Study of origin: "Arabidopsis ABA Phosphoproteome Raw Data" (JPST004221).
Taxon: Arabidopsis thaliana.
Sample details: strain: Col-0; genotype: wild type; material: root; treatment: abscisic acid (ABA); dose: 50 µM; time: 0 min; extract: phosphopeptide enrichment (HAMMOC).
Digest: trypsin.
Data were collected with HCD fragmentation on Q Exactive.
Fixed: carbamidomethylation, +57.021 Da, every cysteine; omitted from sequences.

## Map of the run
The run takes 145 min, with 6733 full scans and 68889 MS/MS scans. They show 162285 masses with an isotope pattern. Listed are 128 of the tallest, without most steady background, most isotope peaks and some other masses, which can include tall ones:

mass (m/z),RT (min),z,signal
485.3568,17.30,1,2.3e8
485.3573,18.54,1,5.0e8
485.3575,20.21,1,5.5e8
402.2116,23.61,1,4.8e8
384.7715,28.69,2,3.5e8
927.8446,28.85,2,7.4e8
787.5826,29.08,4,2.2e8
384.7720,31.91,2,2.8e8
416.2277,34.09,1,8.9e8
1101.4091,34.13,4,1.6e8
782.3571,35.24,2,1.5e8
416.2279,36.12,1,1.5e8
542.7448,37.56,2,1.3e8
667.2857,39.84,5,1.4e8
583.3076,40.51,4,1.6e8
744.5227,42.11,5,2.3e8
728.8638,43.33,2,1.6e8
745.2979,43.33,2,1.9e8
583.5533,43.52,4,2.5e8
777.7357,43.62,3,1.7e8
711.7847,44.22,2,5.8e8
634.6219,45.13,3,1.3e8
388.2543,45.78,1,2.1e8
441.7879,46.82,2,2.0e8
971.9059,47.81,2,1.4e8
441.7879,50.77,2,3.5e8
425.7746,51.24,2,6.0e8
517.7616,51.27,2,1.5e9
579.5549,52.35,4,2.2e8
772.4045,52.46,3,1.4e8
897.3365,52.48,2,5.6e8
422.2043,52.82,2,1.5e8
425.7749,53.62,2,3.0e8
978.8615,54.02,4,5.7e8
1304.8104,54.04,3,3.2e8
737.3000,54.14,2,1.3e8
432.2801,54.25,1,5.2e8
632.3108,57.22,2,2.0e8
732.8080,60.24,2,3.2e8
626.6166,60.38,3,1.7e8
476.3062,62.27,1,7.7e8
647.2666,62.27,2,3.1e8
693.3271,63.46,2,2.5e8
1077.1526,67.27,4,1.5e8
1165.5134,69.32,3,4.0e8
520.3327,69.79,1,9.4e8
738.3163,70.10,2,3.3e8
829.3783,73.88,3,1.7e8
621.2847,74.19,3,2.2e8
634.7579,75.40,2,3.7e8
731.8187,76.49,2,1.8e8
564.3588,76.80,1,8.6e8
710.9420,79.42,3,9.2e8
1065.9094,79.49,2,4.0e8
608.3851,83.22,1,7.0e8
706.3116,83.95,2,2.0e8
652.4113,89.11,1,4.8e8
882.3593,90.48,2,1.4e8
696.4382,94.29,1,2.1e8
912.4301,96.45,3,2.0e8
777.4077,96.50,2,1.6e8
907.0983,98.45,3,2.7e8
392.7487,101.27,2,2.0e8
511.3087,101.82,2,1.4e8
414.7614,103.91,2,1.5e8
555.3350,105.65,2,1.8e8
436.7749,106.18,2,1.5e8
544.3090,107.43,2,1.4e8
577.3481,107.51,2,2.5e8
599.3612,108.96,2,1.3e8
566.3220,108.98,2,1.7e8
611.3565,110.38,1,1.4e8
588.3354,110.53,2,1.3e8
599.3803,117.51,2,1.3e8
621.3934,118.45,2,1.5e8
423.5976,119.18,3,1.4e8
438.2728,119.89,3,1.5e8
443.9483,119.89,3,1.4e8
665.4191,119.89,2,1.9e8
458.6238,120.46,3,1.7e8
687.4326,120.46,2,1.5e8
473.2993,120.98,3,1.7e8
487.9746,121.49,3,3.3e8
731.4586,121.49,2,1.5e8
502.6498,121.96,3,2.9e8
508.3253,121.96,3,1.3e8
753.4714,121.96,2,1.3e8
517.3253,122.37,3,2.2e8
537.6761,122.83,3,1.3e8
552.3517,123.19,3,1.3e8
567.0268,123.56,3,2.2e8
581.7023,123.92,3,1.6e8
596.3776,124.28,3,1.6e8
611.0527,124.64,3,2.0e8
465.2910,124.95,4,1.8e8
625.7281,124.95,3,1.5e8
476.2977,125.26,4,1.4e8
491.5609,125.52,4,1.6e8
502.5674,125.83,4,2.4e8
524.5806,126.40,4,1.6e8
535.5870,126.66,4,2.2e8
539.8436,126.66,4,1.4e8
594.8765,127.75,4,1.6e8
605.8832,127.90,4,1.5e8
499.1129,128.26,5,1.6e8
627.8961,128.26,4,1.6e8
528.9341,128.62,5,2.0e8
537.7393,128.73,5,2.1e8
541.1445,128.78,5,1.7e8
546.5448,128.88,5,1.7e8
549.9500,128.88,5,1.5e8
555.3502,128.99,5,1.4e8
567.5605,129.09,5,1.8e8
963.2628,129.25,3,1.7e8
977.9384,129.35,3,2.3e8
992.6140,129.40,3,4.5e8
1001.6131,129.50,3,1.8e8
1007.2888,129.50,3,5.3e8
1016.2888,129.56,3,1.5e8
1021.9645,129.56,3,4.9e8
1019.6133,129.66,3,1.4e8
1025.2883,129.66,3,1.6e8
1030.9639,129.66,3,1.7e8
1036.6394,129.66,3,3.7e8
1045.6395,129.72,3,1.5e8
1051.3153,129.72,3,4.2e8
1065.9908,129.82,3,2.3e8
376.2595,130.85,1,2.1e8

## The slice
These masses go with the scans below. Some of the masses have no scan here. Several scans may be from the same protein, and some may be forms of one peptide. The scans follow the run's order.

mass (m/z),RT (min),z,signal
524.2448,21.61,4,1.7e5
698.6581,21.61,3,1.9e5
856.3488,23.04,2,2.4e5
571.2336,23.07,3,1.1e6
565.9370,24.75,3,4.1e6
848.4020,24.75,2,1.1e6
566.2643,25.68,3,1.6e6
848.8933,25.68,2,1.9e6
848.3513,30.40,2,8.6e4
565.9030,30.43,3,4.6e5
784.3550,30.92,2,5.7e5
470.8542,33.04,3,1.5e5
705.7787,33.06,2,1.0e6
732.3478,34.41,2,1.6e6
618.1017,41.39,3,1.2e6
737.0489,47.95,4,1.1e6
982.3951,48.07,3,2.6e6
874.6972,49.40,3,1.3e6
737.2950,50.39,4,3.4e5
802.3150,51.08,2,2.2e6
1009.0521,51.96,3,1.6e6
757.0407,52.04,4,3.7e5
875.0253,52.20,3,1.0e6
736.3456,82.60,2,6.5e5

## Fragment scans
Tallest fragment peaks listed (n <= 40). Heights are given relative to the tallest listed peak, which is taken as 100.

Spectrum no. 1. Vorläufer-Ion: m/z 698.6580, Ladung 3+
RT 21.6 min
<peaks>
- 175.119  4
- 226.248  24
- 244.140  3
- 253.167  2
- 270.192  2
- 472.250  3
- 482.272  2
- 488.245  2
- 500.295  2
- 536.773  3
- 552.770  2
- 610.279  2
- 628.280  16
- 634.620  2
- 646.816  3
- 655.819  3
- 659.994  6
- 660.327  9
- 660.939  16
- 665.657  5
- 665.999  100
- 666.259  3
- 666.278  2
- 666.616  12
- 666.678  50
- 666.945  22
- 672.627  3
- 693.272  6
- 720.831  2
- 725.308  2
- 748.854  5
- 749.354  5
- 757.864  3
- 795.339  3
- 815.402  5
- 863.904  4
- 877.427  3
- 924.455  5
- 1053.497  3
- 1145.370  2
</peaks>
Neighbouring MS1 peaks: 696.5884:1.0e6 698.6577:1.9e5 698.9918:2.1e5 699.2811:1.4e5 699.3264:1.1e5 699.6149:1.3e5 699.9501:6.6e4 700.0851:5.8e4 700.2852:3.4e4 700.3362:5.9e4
Putative IDs:
* LRPDGVGNDEKEADQKS(ph)R | 0.99
Interpreted peaks: 175.119 y1, 244.140 y2-H3PO4, 253.167 b2-NH3, 270.192 b2, 472.250 y8-H3PO4++, 482.272 b4, 500.295 y4-H3PO4, 536.773 y9-H3PO4++, 646.816 b12-H2O++, 655.819 b12++, 665.999 prec-H3PO4+++, 748.854 b14++, 749.354 b14++ M+1, 757.864 y14-H3PO4++, 815.402 y7-H3PO4, 863.904 y16-H3PO4++, 924.455 b9, 1053.497 b10

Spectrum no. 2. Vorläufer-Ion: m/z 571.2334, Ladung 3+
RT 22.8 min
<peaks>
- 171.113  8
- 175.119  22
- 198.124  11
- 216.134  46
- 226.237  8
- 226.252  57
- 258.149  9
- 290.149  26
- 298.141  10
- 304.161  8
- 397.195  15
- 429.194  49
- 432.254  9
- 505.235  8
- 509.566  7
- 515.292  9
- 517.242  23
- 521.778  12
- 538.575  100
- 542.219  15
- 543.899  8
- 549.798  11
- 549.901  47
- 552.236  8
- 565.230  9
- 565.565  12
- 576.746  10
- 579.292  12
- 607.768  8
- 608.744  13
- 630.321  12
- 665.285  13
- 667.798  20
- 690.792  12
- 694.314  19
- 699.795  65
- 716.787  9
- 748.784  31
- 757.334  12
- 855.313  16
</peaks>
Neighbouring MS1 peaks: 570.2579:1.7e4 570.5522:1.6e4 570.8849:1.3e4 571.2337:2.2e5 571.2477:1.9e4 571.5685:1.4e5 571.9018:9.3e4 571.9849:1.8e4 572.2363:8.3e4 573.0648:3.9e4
Putative IDs:
* SKS(ph)LDEDYDM(ox)KER | 0.99
Interpreted peaks: 175.119 y1, 198.124 b2-H2O, 216.134 b2, 258.149 y4-CH4SO++, 290.149 y4++, 304.161 y2, 397.195 y6-CH4SO++, 429.194 y6++, 432.254 y3, 515.292 y4-CH4SO, 538.575 prec-H3PO4+++, 542.219 y8-H2O++, 549.901 prec-CH4SO+++, 565.230 prec-H2O+++, 565.565 prec-H2O+++ M+1, 576.746 y9-CH4SO++, 579.292 y4, 608.744 y9++, 630.321 y5-CH4SO, 665.285 y10++, 694.314 y5, 699.795 y11-H3PO4++, 716.787 y11-CH4SO++, 748.784 y11++, 757.334 b7-H3PO4, 855.313 b7

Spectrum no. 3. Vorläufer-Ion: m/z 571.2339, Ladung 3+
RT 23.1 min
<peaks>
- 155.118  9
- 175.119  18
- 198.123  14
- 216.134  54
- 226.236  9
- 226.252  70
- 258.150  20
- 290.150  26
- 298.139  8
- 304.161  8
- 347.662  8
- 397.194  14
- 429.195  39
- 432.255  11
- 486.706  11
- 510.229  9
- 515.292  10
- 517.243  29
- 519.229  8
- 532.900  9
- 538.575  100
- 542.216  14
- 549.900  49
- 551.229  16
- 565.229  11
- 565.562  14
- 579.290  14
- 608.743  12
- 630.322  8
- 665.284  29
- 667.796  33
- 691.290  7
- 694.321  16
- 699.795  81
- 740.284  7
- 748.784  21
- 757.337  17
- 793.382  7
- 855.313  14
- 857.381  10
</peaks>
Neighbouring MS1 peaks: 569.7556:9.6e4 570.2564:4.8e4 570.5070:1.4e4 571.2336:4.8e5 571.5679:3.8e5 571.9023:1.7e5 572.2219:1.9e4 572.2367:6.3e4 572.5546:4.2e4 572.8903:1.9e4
Same precursor as scan 2 and at about the same time. The peaks in common include that scan's y3, y4, y4++, y5, y6++, y9++, y10++ and y11++.
Putative IDs:
* SKS(ph)LDEDYDM(ox)KER | 0.99
Interpreted peaks: 175.119 y1, 198.123 b2-H2O, 216.134 b2, 258.150 y4-CH4SO++, 290.150 y4++, 304.161 y2, 347.662 y5++, 397.194 y6-CH4SO++, 429.195 y6++, 432.255 y3, 486.706 y7++, 515.292 y4-CH4SO, 519.229 y8-CH4SO++, 538.575 prec-H3PO4+++, 549.900 prec-CH4SO+++, 551.229 y8++, 565.229 prec-H2O+++, 565.562 prec-NH3+++, 579.290 y4, 608.743 y9++, 630.322 y5-CH4SO, 665.284 y10++, 694.321 y5, 699.795 y11-H3PO4++, 740.284 b6, 748.784 y11++, 757.337 b7-H3PO4, 793.382 y6-CH4SO, 855.313 b7, 857.381 y6

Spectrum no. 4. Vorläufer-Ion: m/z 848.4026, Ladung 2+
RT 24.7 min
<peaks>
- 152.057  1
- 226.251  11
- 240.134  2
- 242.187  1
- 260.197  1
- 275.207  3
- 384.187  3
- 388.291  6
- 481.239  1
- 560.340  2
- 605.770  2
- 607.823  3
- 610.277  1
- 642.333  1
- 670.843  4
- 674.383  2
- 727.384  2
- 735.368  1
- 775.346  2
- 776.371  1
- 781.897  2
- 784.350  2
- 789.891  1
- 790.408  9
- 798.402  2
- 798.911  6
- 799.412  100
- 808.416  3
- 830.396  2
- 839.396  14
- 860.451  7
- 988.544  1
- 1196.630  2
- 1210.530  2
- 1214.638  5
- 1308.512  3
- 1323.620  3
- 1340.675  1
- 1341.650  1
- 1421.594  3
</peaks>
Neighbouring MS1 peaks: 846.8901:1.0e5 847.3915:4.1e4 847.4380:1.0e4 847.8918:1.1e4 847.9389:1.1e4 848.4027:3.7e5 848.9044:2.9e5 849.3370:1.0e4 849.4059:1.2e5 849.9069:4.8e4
Putative IDs:
* GSLGS(ph)PEKGENGDLKK | 0.99
Interpreted peaks: 240.134 b3-H2O, 242.187 int. LK, 275.207 y2, 384.187 b5-H3PO4, 388.291 y3, 481.239 b6-H3PO4, 560.340 y5, 605.770 b13-H3PO4++, 607.823 y11++, 610.277 b7-H3PO4, 642.333 y12-H3PO4++, 670.843 y13-H3PO4++, 674.383 y6, 727.384 y14-H3PO4++, 775.346 b15++, 776.371 y14++, 799.412 prec-H3PO4++, 839.396 prec-H2O++, 860.451 y8, 988.544 y9, 1196.630 y11-H2O, 1210.530 b13-H3PO4, 1214.638 y11, 1308.512 b13, 1323.620 b14-H3PO4, 1340.675 y13-H3PO4, 1421.594 b14

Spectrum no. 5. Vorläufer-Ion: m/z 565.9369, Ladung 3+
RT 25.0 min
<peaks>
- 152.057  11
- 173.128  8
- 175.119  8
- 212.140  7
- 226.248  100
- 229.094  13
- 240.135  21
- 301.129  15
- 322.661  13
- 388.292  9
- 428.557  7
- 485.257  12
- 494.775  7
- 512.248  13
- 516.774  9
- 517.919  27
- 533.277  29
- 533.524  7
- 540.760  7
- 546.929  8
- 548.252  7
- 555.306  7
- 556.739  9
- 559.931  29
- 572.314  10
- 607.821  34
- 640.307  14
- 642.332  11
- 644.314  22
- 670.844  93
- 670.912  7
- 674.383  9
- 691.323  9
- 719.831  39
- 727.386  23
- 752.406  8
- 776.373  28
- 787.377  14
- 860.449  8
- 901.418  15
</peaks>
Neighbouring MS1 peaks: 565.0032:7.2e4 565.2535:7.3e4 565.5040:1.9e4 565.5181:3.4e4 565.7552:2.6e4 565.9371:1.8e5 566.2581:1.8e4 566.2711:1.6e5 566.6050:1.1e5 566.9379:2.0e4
The same neutral mass as scan 4, at another charge and at about the same time. The peaks in common include scan 4's y3, y6, y8, y11++ and y14++.
Putative IDs:
* GSLGS(ph)PEKGENGDLKK | 0.99
Interpreted peaks: 240.135 b3-H2O, 388.292 y3, 494.775 y9++, 517.919 y14+++, 533.277 prec-H3PO4+++, 546.929 y15+++, 548.252 b12-H3PO4++, 559.931 prec-H2O+++, 607.821 y11++, 642.332 y12-H3PO4++, 670.844 y13-H3PO4++, 674.383 y6, 691.323 y12++, 719.831 y13++, 727.386 y14-H3PO4++, 776.373 y14++, 860.449 y8

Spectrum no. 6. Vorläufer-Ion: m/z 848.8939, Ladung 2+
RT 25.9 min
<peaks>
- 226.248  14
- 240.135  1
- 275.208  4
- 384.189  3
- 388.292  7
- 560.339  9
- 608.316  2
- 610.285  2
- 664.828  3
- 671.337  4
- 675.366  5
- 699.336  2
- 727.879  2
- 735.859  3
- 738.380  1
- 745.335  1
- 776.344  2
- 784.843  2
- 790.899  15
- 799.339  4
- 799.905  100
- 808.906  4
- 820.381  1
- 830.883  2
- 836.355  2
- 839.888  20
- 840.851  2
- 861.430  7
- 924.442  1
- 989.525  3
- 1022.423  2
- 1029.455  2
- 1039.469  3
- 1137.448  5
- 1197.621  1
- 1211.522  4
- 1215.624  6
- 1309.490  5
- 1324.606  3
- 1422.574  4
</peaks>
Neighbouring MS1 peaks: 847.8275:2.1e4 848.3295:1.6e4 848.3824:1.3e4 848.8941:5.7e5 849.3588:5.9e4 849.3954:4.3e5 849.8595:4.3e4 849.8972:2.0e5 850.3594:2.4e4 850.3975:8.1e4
Against scan 4, this peptide measures about 0.98 Da heavier. The peaks in common include that scan's y2, y3 and y5. Shifted by that mass: that scan's b13 to 1309.490, b14 to 1422.574, y6 to 675.366, y8 to 861.430, y9 to 989.525.
Putative IDs:
* GS(ph)LGSPEKGEN(deam)GDLKK | 0.90
Interpreted peaks: 240.135 b3-H3PO4, 275.208 y2, 384.189 b5-H3PO4, 388.292 y3, 560.339 y5, 608.316 y11++, 610.285 b7-H3PO4, 671.337 y13-H2O++, 675.366 y6, 727.879 y14-H2O++, 738.380 b8-H3PO4, 799.905 prec-H3PO4++, 820.381 y15++, 836.355 b8, 839.888 prec-H2O++, 861.430 y8, 924.442 b10-H3PO4, 989.525 y9, 1022.423 b10, 1039.469 b11-H3PO4, 1137.448 b11, 1211.522 b13-H3PO4, 1215.624 y11, 1309.490 b13, 1324.606 b14-H3PO4, 1422.574 b14

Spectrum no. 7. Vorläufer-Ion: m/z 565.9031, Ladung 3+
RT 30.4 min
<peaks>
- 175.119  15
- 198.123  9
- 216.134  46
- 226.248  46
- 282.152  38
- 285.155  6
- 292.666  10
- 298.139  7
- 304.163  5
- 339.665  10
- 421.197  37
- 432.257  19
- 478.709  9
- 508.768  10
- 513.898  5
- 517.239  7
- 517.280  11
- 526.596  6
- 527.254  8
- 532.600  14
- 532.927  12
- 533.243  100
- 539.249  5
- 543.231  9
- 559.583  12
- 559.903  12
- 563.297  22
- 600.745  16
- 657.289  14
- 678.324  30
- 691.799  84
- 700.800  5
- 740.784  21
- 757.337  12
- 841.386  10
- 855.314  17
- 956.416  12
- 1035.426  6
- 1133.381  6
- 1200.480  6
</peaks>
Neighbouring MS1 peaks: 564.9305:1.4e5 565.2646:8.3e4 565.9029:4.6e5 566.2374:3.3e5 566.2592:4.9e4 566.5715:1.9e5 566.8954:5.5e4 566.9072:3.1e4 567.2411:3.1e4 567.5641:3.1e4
Compared with scan 2, the neutral mass is about 15.99 Da lighter. Recurring here: that scan's b2, b7, y1, y2 and y3. Shifted by that mass, divided by the ion's charge: that scan's y4 to 563.297, y4++ to 282.152, y5 to 678.324, y6++ to 421.197, y9++ to 600.745.
Putative IDs:
* SKS(ph)LDEDYDMKER | 0.98
Interpreted peaks: 175.119 y1, 198.123 b2-H2O, 216.134 b2, 282.152 y4++, 285.155 b3-H3PO4, 304.163 y2, 339.665 y5++, 421.197 y6++, 432.257 y3, 478.709 y7++, 533.243 prec-H3PO4+++, 543.231 y8++, 559.903 prec-H2O+++, 563.297 y4, 600.745 y9++, 657.289 y10++, 678.324 y5, 691.799 y11-H3PO4++, 740.784 y11++, 757.337 b7-H3PO4, 841.386 y6, 855.314 b7, 956.416 y7, 1035.426 b9-H3PO4, 1200.480 y9

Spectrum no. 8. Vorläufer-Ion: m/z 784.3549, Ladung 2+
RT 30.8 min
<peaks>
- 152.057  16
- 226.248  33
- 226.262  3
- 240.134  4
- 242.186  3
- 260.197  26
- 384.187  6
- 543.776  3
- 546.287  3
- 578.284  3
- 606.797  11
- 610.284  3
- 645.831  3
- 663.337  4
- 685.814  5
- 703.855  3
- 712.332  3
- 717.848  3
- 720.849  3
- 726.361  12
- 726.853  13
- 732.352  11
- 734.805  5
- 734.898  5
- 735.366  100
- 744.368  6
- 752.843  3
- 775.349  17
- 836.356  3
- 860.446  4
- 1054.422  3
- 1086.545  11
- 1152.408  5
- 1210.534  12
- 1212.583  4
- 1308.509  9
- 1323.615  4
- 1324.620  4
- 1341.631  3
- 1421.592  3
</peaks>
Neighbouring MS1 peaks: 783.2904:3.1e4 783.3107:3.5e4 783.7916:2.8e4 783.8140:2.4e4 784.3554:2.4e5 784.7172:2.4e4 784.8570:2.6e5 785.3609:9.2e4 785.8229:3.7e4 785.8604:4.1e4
Relative to scan 5, this peptide measures about 128.09 Da lighter. Moved by the same mass, divided by the ion's charge: scan 5's y3 to 260.197 (y2 here), y6 to 546.287 (y5 here), y8 to 732.352 (y7 here), y11++ to 543.776 (y10++ here), y14++ to 712.332 (y13++ here).
Putative IDs:
* GSLGS(ph)PEKGENGDLK | 0.99
Interpreted peaks: 240.134 b3-H2O, 242.186 y2-H2O, 260.197 y2, 384.187 b5-H3PO4, 543.776 y10++, 546.287 y5, 578.284 y11-H3PO4++, 606.797 y12-H3PO4++, 610.284 b7-H3PO4, 663.337 y13-H3PO4++, 712.332 y13++, 732.352 y7, 735.366 prec-H3PO4++, 775.349 prec-H2O++, 836.356 b8, 860.446 y8, 1086.545 y10, 1210.534 b13-H3PO4, 1212.583 y12-H3PO4, 1308.509 b13, 1323.615 b14-H3PO4, 1324.620 b14-H3PO4 M+1, 1421.592 b14

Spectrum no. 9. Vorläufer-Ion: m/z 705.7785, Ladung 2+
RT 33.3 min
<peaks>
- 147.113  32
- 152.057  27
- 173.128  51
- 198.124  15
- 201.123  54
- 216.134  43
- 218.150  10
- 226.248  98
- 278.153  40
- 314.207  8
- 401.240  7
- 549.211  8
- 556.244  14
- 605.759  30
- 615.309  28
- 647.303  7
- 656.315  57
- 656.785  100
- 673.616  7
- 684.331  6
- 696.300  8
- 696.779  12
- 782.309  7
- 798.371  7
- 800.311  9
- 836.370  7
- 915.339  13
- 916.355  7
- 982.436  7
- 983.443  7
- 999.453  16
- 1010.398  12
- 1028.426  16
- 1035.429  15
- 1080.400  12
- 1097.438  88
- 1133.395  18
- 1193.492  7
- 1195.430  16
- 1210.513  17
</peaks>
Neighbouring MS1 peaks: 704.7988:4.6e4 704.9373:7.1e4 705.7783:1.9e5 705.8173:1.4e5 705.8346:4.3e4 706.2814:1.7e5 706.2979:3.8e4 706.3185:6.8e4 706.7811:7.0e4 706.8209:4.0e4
Relative to scan 7, the neutral mass is about 285.15 Da lighter. Recurring here: scan 7's b2. Shifted by that mass: that scan's y3 to 147.113 (y1 here), y4 to 278.153 (y2 here), y6 to 556.244 (y4 here), y9 to 915.339 (y7 here).
Putative IDs:
* SKS(ph)LDEDYDMK | 0.99
Interpreted peaks: 147.113 y1, 198.124 b2-H2O, 216.134 b2, 278.153 y2, 556.244 y4, 656.785 prec-H3PO4++, 696.779 prec-H2O++, 782.309 y6-H2O, 800.311 y6, 915.339 y7, 1028.426 y8, 1035.429 b9-H3PO4, 1097.438 y9-H3PO4, 1133.395 b9, 1195.430 y9

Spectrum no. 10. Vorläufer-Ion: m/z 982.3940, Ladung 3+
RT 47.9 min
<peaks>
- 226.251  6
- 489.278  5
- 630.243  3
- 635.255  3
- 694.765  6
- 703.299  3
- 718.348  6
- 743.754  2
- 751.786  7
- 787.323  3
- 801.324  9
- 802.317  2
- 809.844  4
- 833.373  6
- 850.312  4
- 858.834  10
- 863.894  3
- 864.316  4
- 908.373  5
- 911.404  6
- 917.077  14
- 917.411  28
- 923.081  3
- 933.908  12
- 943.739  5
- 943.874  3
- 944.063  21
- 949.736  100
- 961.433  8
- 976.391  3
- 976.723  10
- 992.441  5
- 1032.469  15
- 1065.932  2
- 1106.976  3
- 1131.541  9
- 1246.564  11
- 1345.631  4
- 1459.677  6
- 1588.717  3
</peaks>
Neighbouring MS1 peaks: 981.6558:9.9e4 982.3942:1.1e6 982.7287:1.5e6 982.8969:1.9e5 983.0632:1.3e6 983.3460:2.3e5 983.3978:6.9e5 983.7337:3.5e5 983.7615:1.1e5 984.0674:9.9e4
Putative IDs:
* S(ph)RS(ph)LENDNGSHENVDVAQDNDLNSR | 0.99
Interpreted peaks: 489.278 y4, 630.243 b11-H3PO4++, 635.255 b5-H3PO4, 694.765 b12-H3PO4++, 718.348 y6, 743.754 b12++, 751.786 b13-H3PO4++, 801.324 b14-H3PO4++, 833.373 y7, 850.312 b14++, 858.834 b15-H3PO4++, 908.373 b16-H3PO4++, 949.736 prec-H3PO4+++, 961.433 y8, 976.391 prec-H2O+++, 976.723 prec-NH3+++, 992.441 y18++, 1032.469 y9, 1106.976 y20++, 1131.541 y10, 1246.564 y11, 1345.631 y12, 1459.677 y13, 1588.717 y14

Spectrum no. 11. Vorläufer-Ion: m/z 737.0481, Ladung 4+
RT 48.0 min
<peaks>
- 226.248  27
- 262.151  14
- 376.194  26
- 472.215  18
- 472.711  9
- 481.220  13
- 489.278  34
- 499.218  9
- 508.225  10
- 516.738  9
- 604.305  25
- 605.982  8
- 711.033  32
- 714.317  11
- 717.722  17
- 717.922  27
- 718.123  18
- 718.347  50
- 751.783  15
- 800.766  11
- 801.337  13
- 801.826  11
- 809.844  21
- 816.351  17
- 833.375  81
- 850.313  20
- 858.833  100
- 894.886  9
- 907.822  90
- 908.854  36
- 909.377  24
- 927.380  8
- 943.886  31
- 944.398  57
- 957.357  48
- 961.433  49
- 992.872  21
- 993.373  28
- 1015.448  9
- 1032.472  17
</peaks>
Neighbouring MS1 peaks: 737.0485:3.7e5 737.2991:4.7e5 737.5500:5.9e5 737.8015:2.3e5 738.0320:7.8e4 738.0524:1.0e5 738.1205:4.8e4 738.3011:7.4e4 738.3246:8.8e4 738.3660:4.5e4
The same neutral mass as scan 10, in a different charge state and at about the same time. A modification may sit on another residue here, which would move the fragments between the two sites. Recurring here: scan 10's b14++, y4, y6, y7, y8 and y9.
Putative IDs:
* SRS(ph)LENDNGS(ph)HENVDVAQDNDLNSR | 0.55
* S(ph)RS(ph)LENDNGSHENVDVAQDNDLNSR | 0.20
* S(ph)RSLENDNGS(ph)HENVDVAQDNDLNSR | 0.15
Same sequence; the site is what is uncertain.
Interpreted peaks for the leading candidate: 262.151 y2, 376.194 y3, 472.215 y8-H2O++, 472.711 y8-NH3++, 481.220 y8++, 489.278 y4, 508.225 y9-NH3++, 516.738 y9++, 604.305 y5, 718.347 y6, 751.783 b13-H3PO4++, 816.351 y7-NH3, 833.375 y7, 850.313 b14++, 858.833 b15-H3PO4++, 907.822 b15++, 943.886 b17-H3PO4++, 944.398 y8-NH3, 957.357 b16++, 961.433 y8, 992.872 b17++, 993.373 b17++ M+1, 1015.448 y9-NH3, 1032.472 y9

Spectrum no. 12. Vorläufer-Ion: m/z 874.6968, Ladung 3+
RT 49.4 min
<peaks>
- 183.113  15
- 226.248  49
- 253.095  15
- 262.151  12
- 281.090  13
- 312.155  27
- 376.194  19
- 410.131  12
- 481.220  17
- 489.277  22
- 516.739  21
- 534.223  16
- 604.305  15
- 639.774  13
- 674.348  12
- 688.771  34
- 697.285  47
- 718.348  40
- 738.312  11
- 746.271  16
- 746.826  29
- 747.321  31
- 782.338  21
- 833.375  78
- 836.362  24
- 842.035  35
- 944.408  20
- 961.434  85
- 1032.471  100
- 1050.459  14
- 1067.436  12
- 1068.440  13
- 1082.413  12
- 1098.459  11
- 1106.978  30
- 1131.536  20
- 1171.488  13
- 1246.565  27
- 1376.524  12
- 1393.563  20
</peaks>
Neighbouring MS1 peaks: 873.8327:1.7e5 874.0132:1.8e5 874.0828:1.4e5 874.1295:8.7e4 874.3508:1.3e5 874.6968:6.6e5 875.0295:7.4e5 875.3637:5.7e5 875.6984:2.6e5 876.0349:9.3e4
Compared with scan 10, the neutral mass is about 323.09 Da lighter. The peaks in common include scan 10's y4, y6, y7, y8, y9, y10, y11 and y20++.
Putative IDs:
* S(ph)LENDNGSHENVDVAQDNDLNSR | 0.99
Interpreted peaks: 183.113 b2-H3PO4, 253.095 a2, 262.151 y2, 281.090 b2, 312.155 b3-H3PO4, 376.194 y3, 410.131 b3, 481.220 y8++, 489.277 y4, 516.739 y9++, 604.305 y5, 639.774 b12-H3PO4++, 697.285 b13-H3PO4++, 718.348 y6, 746.271 b13++, 746.826 b14-H3PO4++, 782.338 b15-H3PO4++, 833.375 y7, 842.035 prec-H3PO4+++, 944.408 y8-NH3, 961.434 y8, 1032.471 y9, 1098.459 y20-NH3++, 1106.978 y20++, 1131.536 y10, 1171.488 y21++, 1246.565 y11, 1393.563 b13-H3PO4

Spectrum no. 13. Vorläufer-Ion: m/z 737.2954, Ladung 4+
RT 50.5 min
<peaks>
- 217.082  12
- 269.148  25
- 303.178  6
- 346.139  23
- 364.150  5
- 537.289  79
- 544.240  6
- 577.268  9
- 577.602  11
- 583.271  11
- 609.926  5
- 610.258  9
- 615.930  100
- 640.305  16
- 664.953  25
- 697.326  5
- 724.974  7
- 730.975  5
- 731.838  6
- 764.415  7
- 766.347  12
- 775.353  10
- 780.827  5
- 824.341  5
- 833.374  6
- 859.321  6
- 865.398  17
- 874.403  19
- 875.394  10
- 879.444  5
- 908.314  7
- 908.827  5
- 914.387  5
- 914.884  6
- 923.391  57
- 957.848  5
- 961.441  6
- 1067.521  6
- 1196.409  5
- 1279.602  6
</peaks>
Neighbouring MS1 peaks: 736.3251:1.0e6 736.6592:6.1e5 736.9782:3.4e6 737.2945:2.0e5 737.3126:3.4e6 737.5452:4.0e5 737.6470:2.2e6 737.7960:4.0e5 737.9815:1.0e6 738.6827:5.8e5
Putative IDs: unknown

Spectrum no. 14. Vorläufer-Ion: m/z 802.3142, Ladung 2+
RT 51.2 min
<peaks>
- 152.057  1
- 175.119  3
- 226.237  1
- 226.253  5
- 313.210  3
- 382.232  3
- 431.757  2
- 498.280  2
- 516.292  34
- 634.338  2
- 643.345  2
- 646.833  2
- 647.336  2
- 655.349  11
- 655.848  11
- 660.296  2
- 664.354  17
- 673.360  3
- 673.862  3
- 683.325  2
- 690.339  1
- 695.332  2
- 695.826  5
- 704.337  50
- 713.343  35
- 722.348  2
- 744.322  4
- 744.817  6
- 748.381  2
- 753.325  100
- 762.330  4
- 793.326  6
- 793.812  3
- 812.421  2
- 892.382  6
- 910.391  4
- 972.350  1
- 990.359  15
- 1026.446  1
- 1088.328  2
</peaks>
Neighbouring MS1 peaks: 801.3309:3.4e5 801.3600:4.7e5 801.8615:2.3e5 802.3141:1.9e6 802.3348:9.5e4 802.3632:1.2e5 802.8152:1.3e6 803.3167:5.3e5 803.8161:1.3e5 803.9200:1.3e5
Putative IDs:
* RRS(ph)PT(ph)YS(ph)PPFR | 0.95
Interpreted peaks: 175.119 y1, 313.210 b2, 382.232 b3-H3PO4, 498.280 y4-H2O, 516.292 y4, 660.296 b5-H3PO4, 748.381 y6-H3PO4, 753.325 prec-H3PO4++, 793.812 prec-NH3++, 990.359 b7-H3PO4, 1026.446 y8-H3PO4, 1088.328 b7

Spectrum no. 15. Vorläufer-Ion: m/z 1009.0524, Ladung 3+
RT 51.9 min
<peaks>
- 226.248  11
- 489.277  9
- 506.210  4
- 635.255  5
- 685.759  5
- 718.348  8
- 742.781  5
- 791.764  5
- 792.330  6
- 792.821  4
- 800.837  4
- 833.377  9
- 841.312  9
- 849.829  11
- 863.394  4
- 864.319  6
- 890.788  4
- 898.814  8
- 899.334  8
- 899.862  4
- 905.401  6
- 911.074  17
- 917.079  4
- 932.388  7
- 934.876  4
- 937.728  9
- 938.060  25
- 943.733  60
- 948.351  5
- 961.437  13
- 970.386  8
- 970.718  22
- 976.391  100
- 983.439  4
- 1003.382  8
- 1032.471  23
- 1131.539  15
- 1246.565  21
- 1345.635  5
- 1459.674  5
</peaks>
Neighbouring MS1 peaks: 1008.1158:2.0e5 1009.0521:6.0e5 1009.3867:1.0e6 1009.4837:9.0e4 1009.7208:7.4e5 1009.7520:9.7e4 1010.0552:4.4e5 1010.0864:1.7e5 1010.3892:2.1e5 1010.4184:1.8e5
Against scan 10, the neutral mass is about 79.98 Da heavier. The peaks in common include scan 10's y6, y7, y8, y9, y10, y11, y12 and y13.
Putative IDs:
* S(ph)RS(ph)LENDNGS(ph)HENVDVAQDNDLNSR | 0.95
Interpreted peaks: 489.277 y4, 506.210 b4-H3PO4, 635.255 b5-H3PO4, 718.348 y6, 791.764 b13-H3PO4++, 833.377 y7, 863.394 y15++, 864.319 b7-H3PO4, 898.814 b15-H3PO4++, 948.351 b16-H3PO4++, 961.437 y8, 976.391 prec-H3PO4+++, 983.439 y18-H3PO4++, 1003.382 prec-NH3+++, 1032.471 y9, 1131.539 y10, 1246.565 y11, 1345.635 y12, 1459.674 y13

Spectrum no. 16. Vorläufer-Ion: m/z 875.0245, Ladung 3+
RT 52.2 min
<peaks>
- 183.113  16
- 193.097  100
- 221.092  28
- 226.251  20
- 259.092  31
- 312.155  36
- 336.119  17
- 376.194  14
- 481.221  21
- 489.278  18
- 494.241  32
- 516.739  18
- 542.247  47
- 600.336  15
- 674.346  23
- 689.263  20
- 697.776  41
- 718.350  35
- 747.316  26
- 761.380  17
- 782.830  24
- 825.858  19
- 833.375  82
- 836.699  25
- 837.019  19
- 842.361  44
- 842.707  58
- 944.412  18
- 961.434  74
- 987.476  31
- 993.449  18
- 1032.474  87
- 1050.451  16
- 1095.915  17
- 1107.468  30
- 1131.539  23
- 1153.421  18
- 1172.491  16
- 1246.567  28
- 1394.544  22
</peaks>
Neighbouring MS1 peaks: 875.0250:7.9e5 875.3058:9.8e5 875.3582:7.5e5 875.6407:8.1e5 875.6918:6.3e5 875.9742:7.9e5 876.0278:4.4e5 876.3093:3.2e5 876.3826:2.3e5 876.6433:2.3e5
Relative to scan 12, the neutral mass is about 0.98 Da heavier. Shared peaks include scan 12's y6, y7, y8, y8++, y9, y9++, y10 and y11. Shifted by that mass, divided by the ion's charge: scan 12's y20++ to 1107.468.
Putative IDs:
* S(ph)LENDN(deam)GSHENVDVAQDNDLNSR | 0.75
* S(ph)LENDNGSHEN(deam)VDVAQDNDLNSR | 0.10
Interpreted peaks for the leading candidate: 183.113 b2-H3PO4, 312.155 b3-H3PO4, 376.194 y3, 481.221 y8++, 489.278 y4, 516.739 y9++, 697.776 b13-H3PO4++, 718.350 y6, 747.316 b14-H3PO4++, 782.830 b15-H3PO4++, 833.375 y7, 842.361 prec-H3PO4+++, 944.412 y8-NH3, 961.434 y8, 1032.474 y9, 1050.451 y19++, 1107.468 y20++, 1131.539 y10, 1246.567 y11, 1394.544 b13-H3PO4

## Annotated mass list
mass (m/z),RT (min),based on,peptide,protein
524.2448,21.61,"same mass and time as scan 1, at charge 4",LRPDGVGNDEKEADQKS(ph)R,hypothetical protein (A0A7G2ESJ9)
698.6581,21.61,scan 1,LRPDGVGNDEKEADQKS(ph)R,hypothetical protein (A0A7G2ESJ9)
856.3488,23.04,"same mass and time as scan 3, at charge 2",SKS(ph)LDEDYDM(ox)KER,hypothetical protein (A0A7G2ESJ9)
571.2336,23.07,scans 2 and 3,SKS(ph)LDEDYDM(ox)KER,hypothetical protein (A0A7G2ESJ9)
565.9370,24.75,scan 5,GSLGS(ph)PEKGENGDLKK,hypothetical protein (A0A7G2ESJ9)
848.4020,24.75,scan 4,GSLGS(ph)PEKGENGDLKK,hypothetical protein (A0A7G2ESJ9)
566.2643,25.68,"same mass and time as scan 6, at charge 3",GS(ph)LGSPEKGEN(deam)GDLKK,hypothetical protein (A0A7G2ESJ9)
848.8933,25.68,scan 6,GS(ph)LGSPEKGEN(deam)GDLKK,hypothetical protein (A0A7G2ESJ9)
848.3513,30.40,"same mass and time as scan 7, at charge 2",SKS(ph)LDEDYDMKER,hypothetical protein (A0A7G2ESJ9)
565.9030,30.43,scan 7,SKS(ph)LDEDYDMKER,hypothetical protein (A0A7G2ESJ9)
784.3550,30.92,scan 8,GSLGS(ph)PEKGENGDLK,hypothetical protein (A0A7G2ESJ9)
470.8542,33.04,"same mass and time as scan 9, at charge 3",SKS(ph)LDEDYDMK,hypothetical protein (A0A7G2ESJ9)
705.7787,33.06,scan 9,SKS(ph)LDEDYDMK,hypothetical protein (A0A7G2ESJ9)
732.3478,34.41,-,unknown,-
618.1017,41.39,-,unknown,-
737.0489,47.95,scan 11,SRS(ph)LENDNGS(ph)HENVDVAQDNDLNSR (site uncertain),hypothetical protein (A0A7G2ESJ9)
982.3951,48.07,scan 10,S(ph)RS(ph)LENDNGSHENVDVAQDNDLNSR,hypothetical protein (A0A7G2ESJ9)
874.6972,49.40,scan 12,S(ph)LENDNGSHENVDVAQDNDLNSR,hypothetical protein (A0A7G2ESJ9)
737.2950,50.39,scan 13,unknown,-
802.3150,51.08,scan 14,RRS(ph)PT(ph)YS(ph)PPFR,hypothetical protein (A0A7G2ESJ9)
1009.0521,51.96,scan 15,S(ph)RS(ph)LENDNGS(ph)HENVDVAQDNDLNSR,hypothetical protein (A0A7G2ESJ9)
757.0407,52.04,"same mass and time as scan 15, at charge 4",S(ph)RS(ph)LENDNGS(ph)HENVDVAQDNDLNSR,hypothetical protein (A0A7G2ESJ9)
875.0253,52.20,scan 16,S(ph)LENDN(deam)GSHENVDVAQDNDLNSR (uncertain),hypothetical protein (A0A7G2ESJ9)
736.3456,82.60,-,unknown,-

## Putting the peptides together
- Scans 1, 2, 3, 4, 5, 6, 7, 8, 9, 10, 11, 12, 14, 15 and 16: 8 peptides of hypothetical protein (AT9943_LOCUS11890, A0A7G2ESJ9). These scans cover residues 737-752, 892-909, 932-942, 1116-1140 and 1146-1158 of its 1388 residues.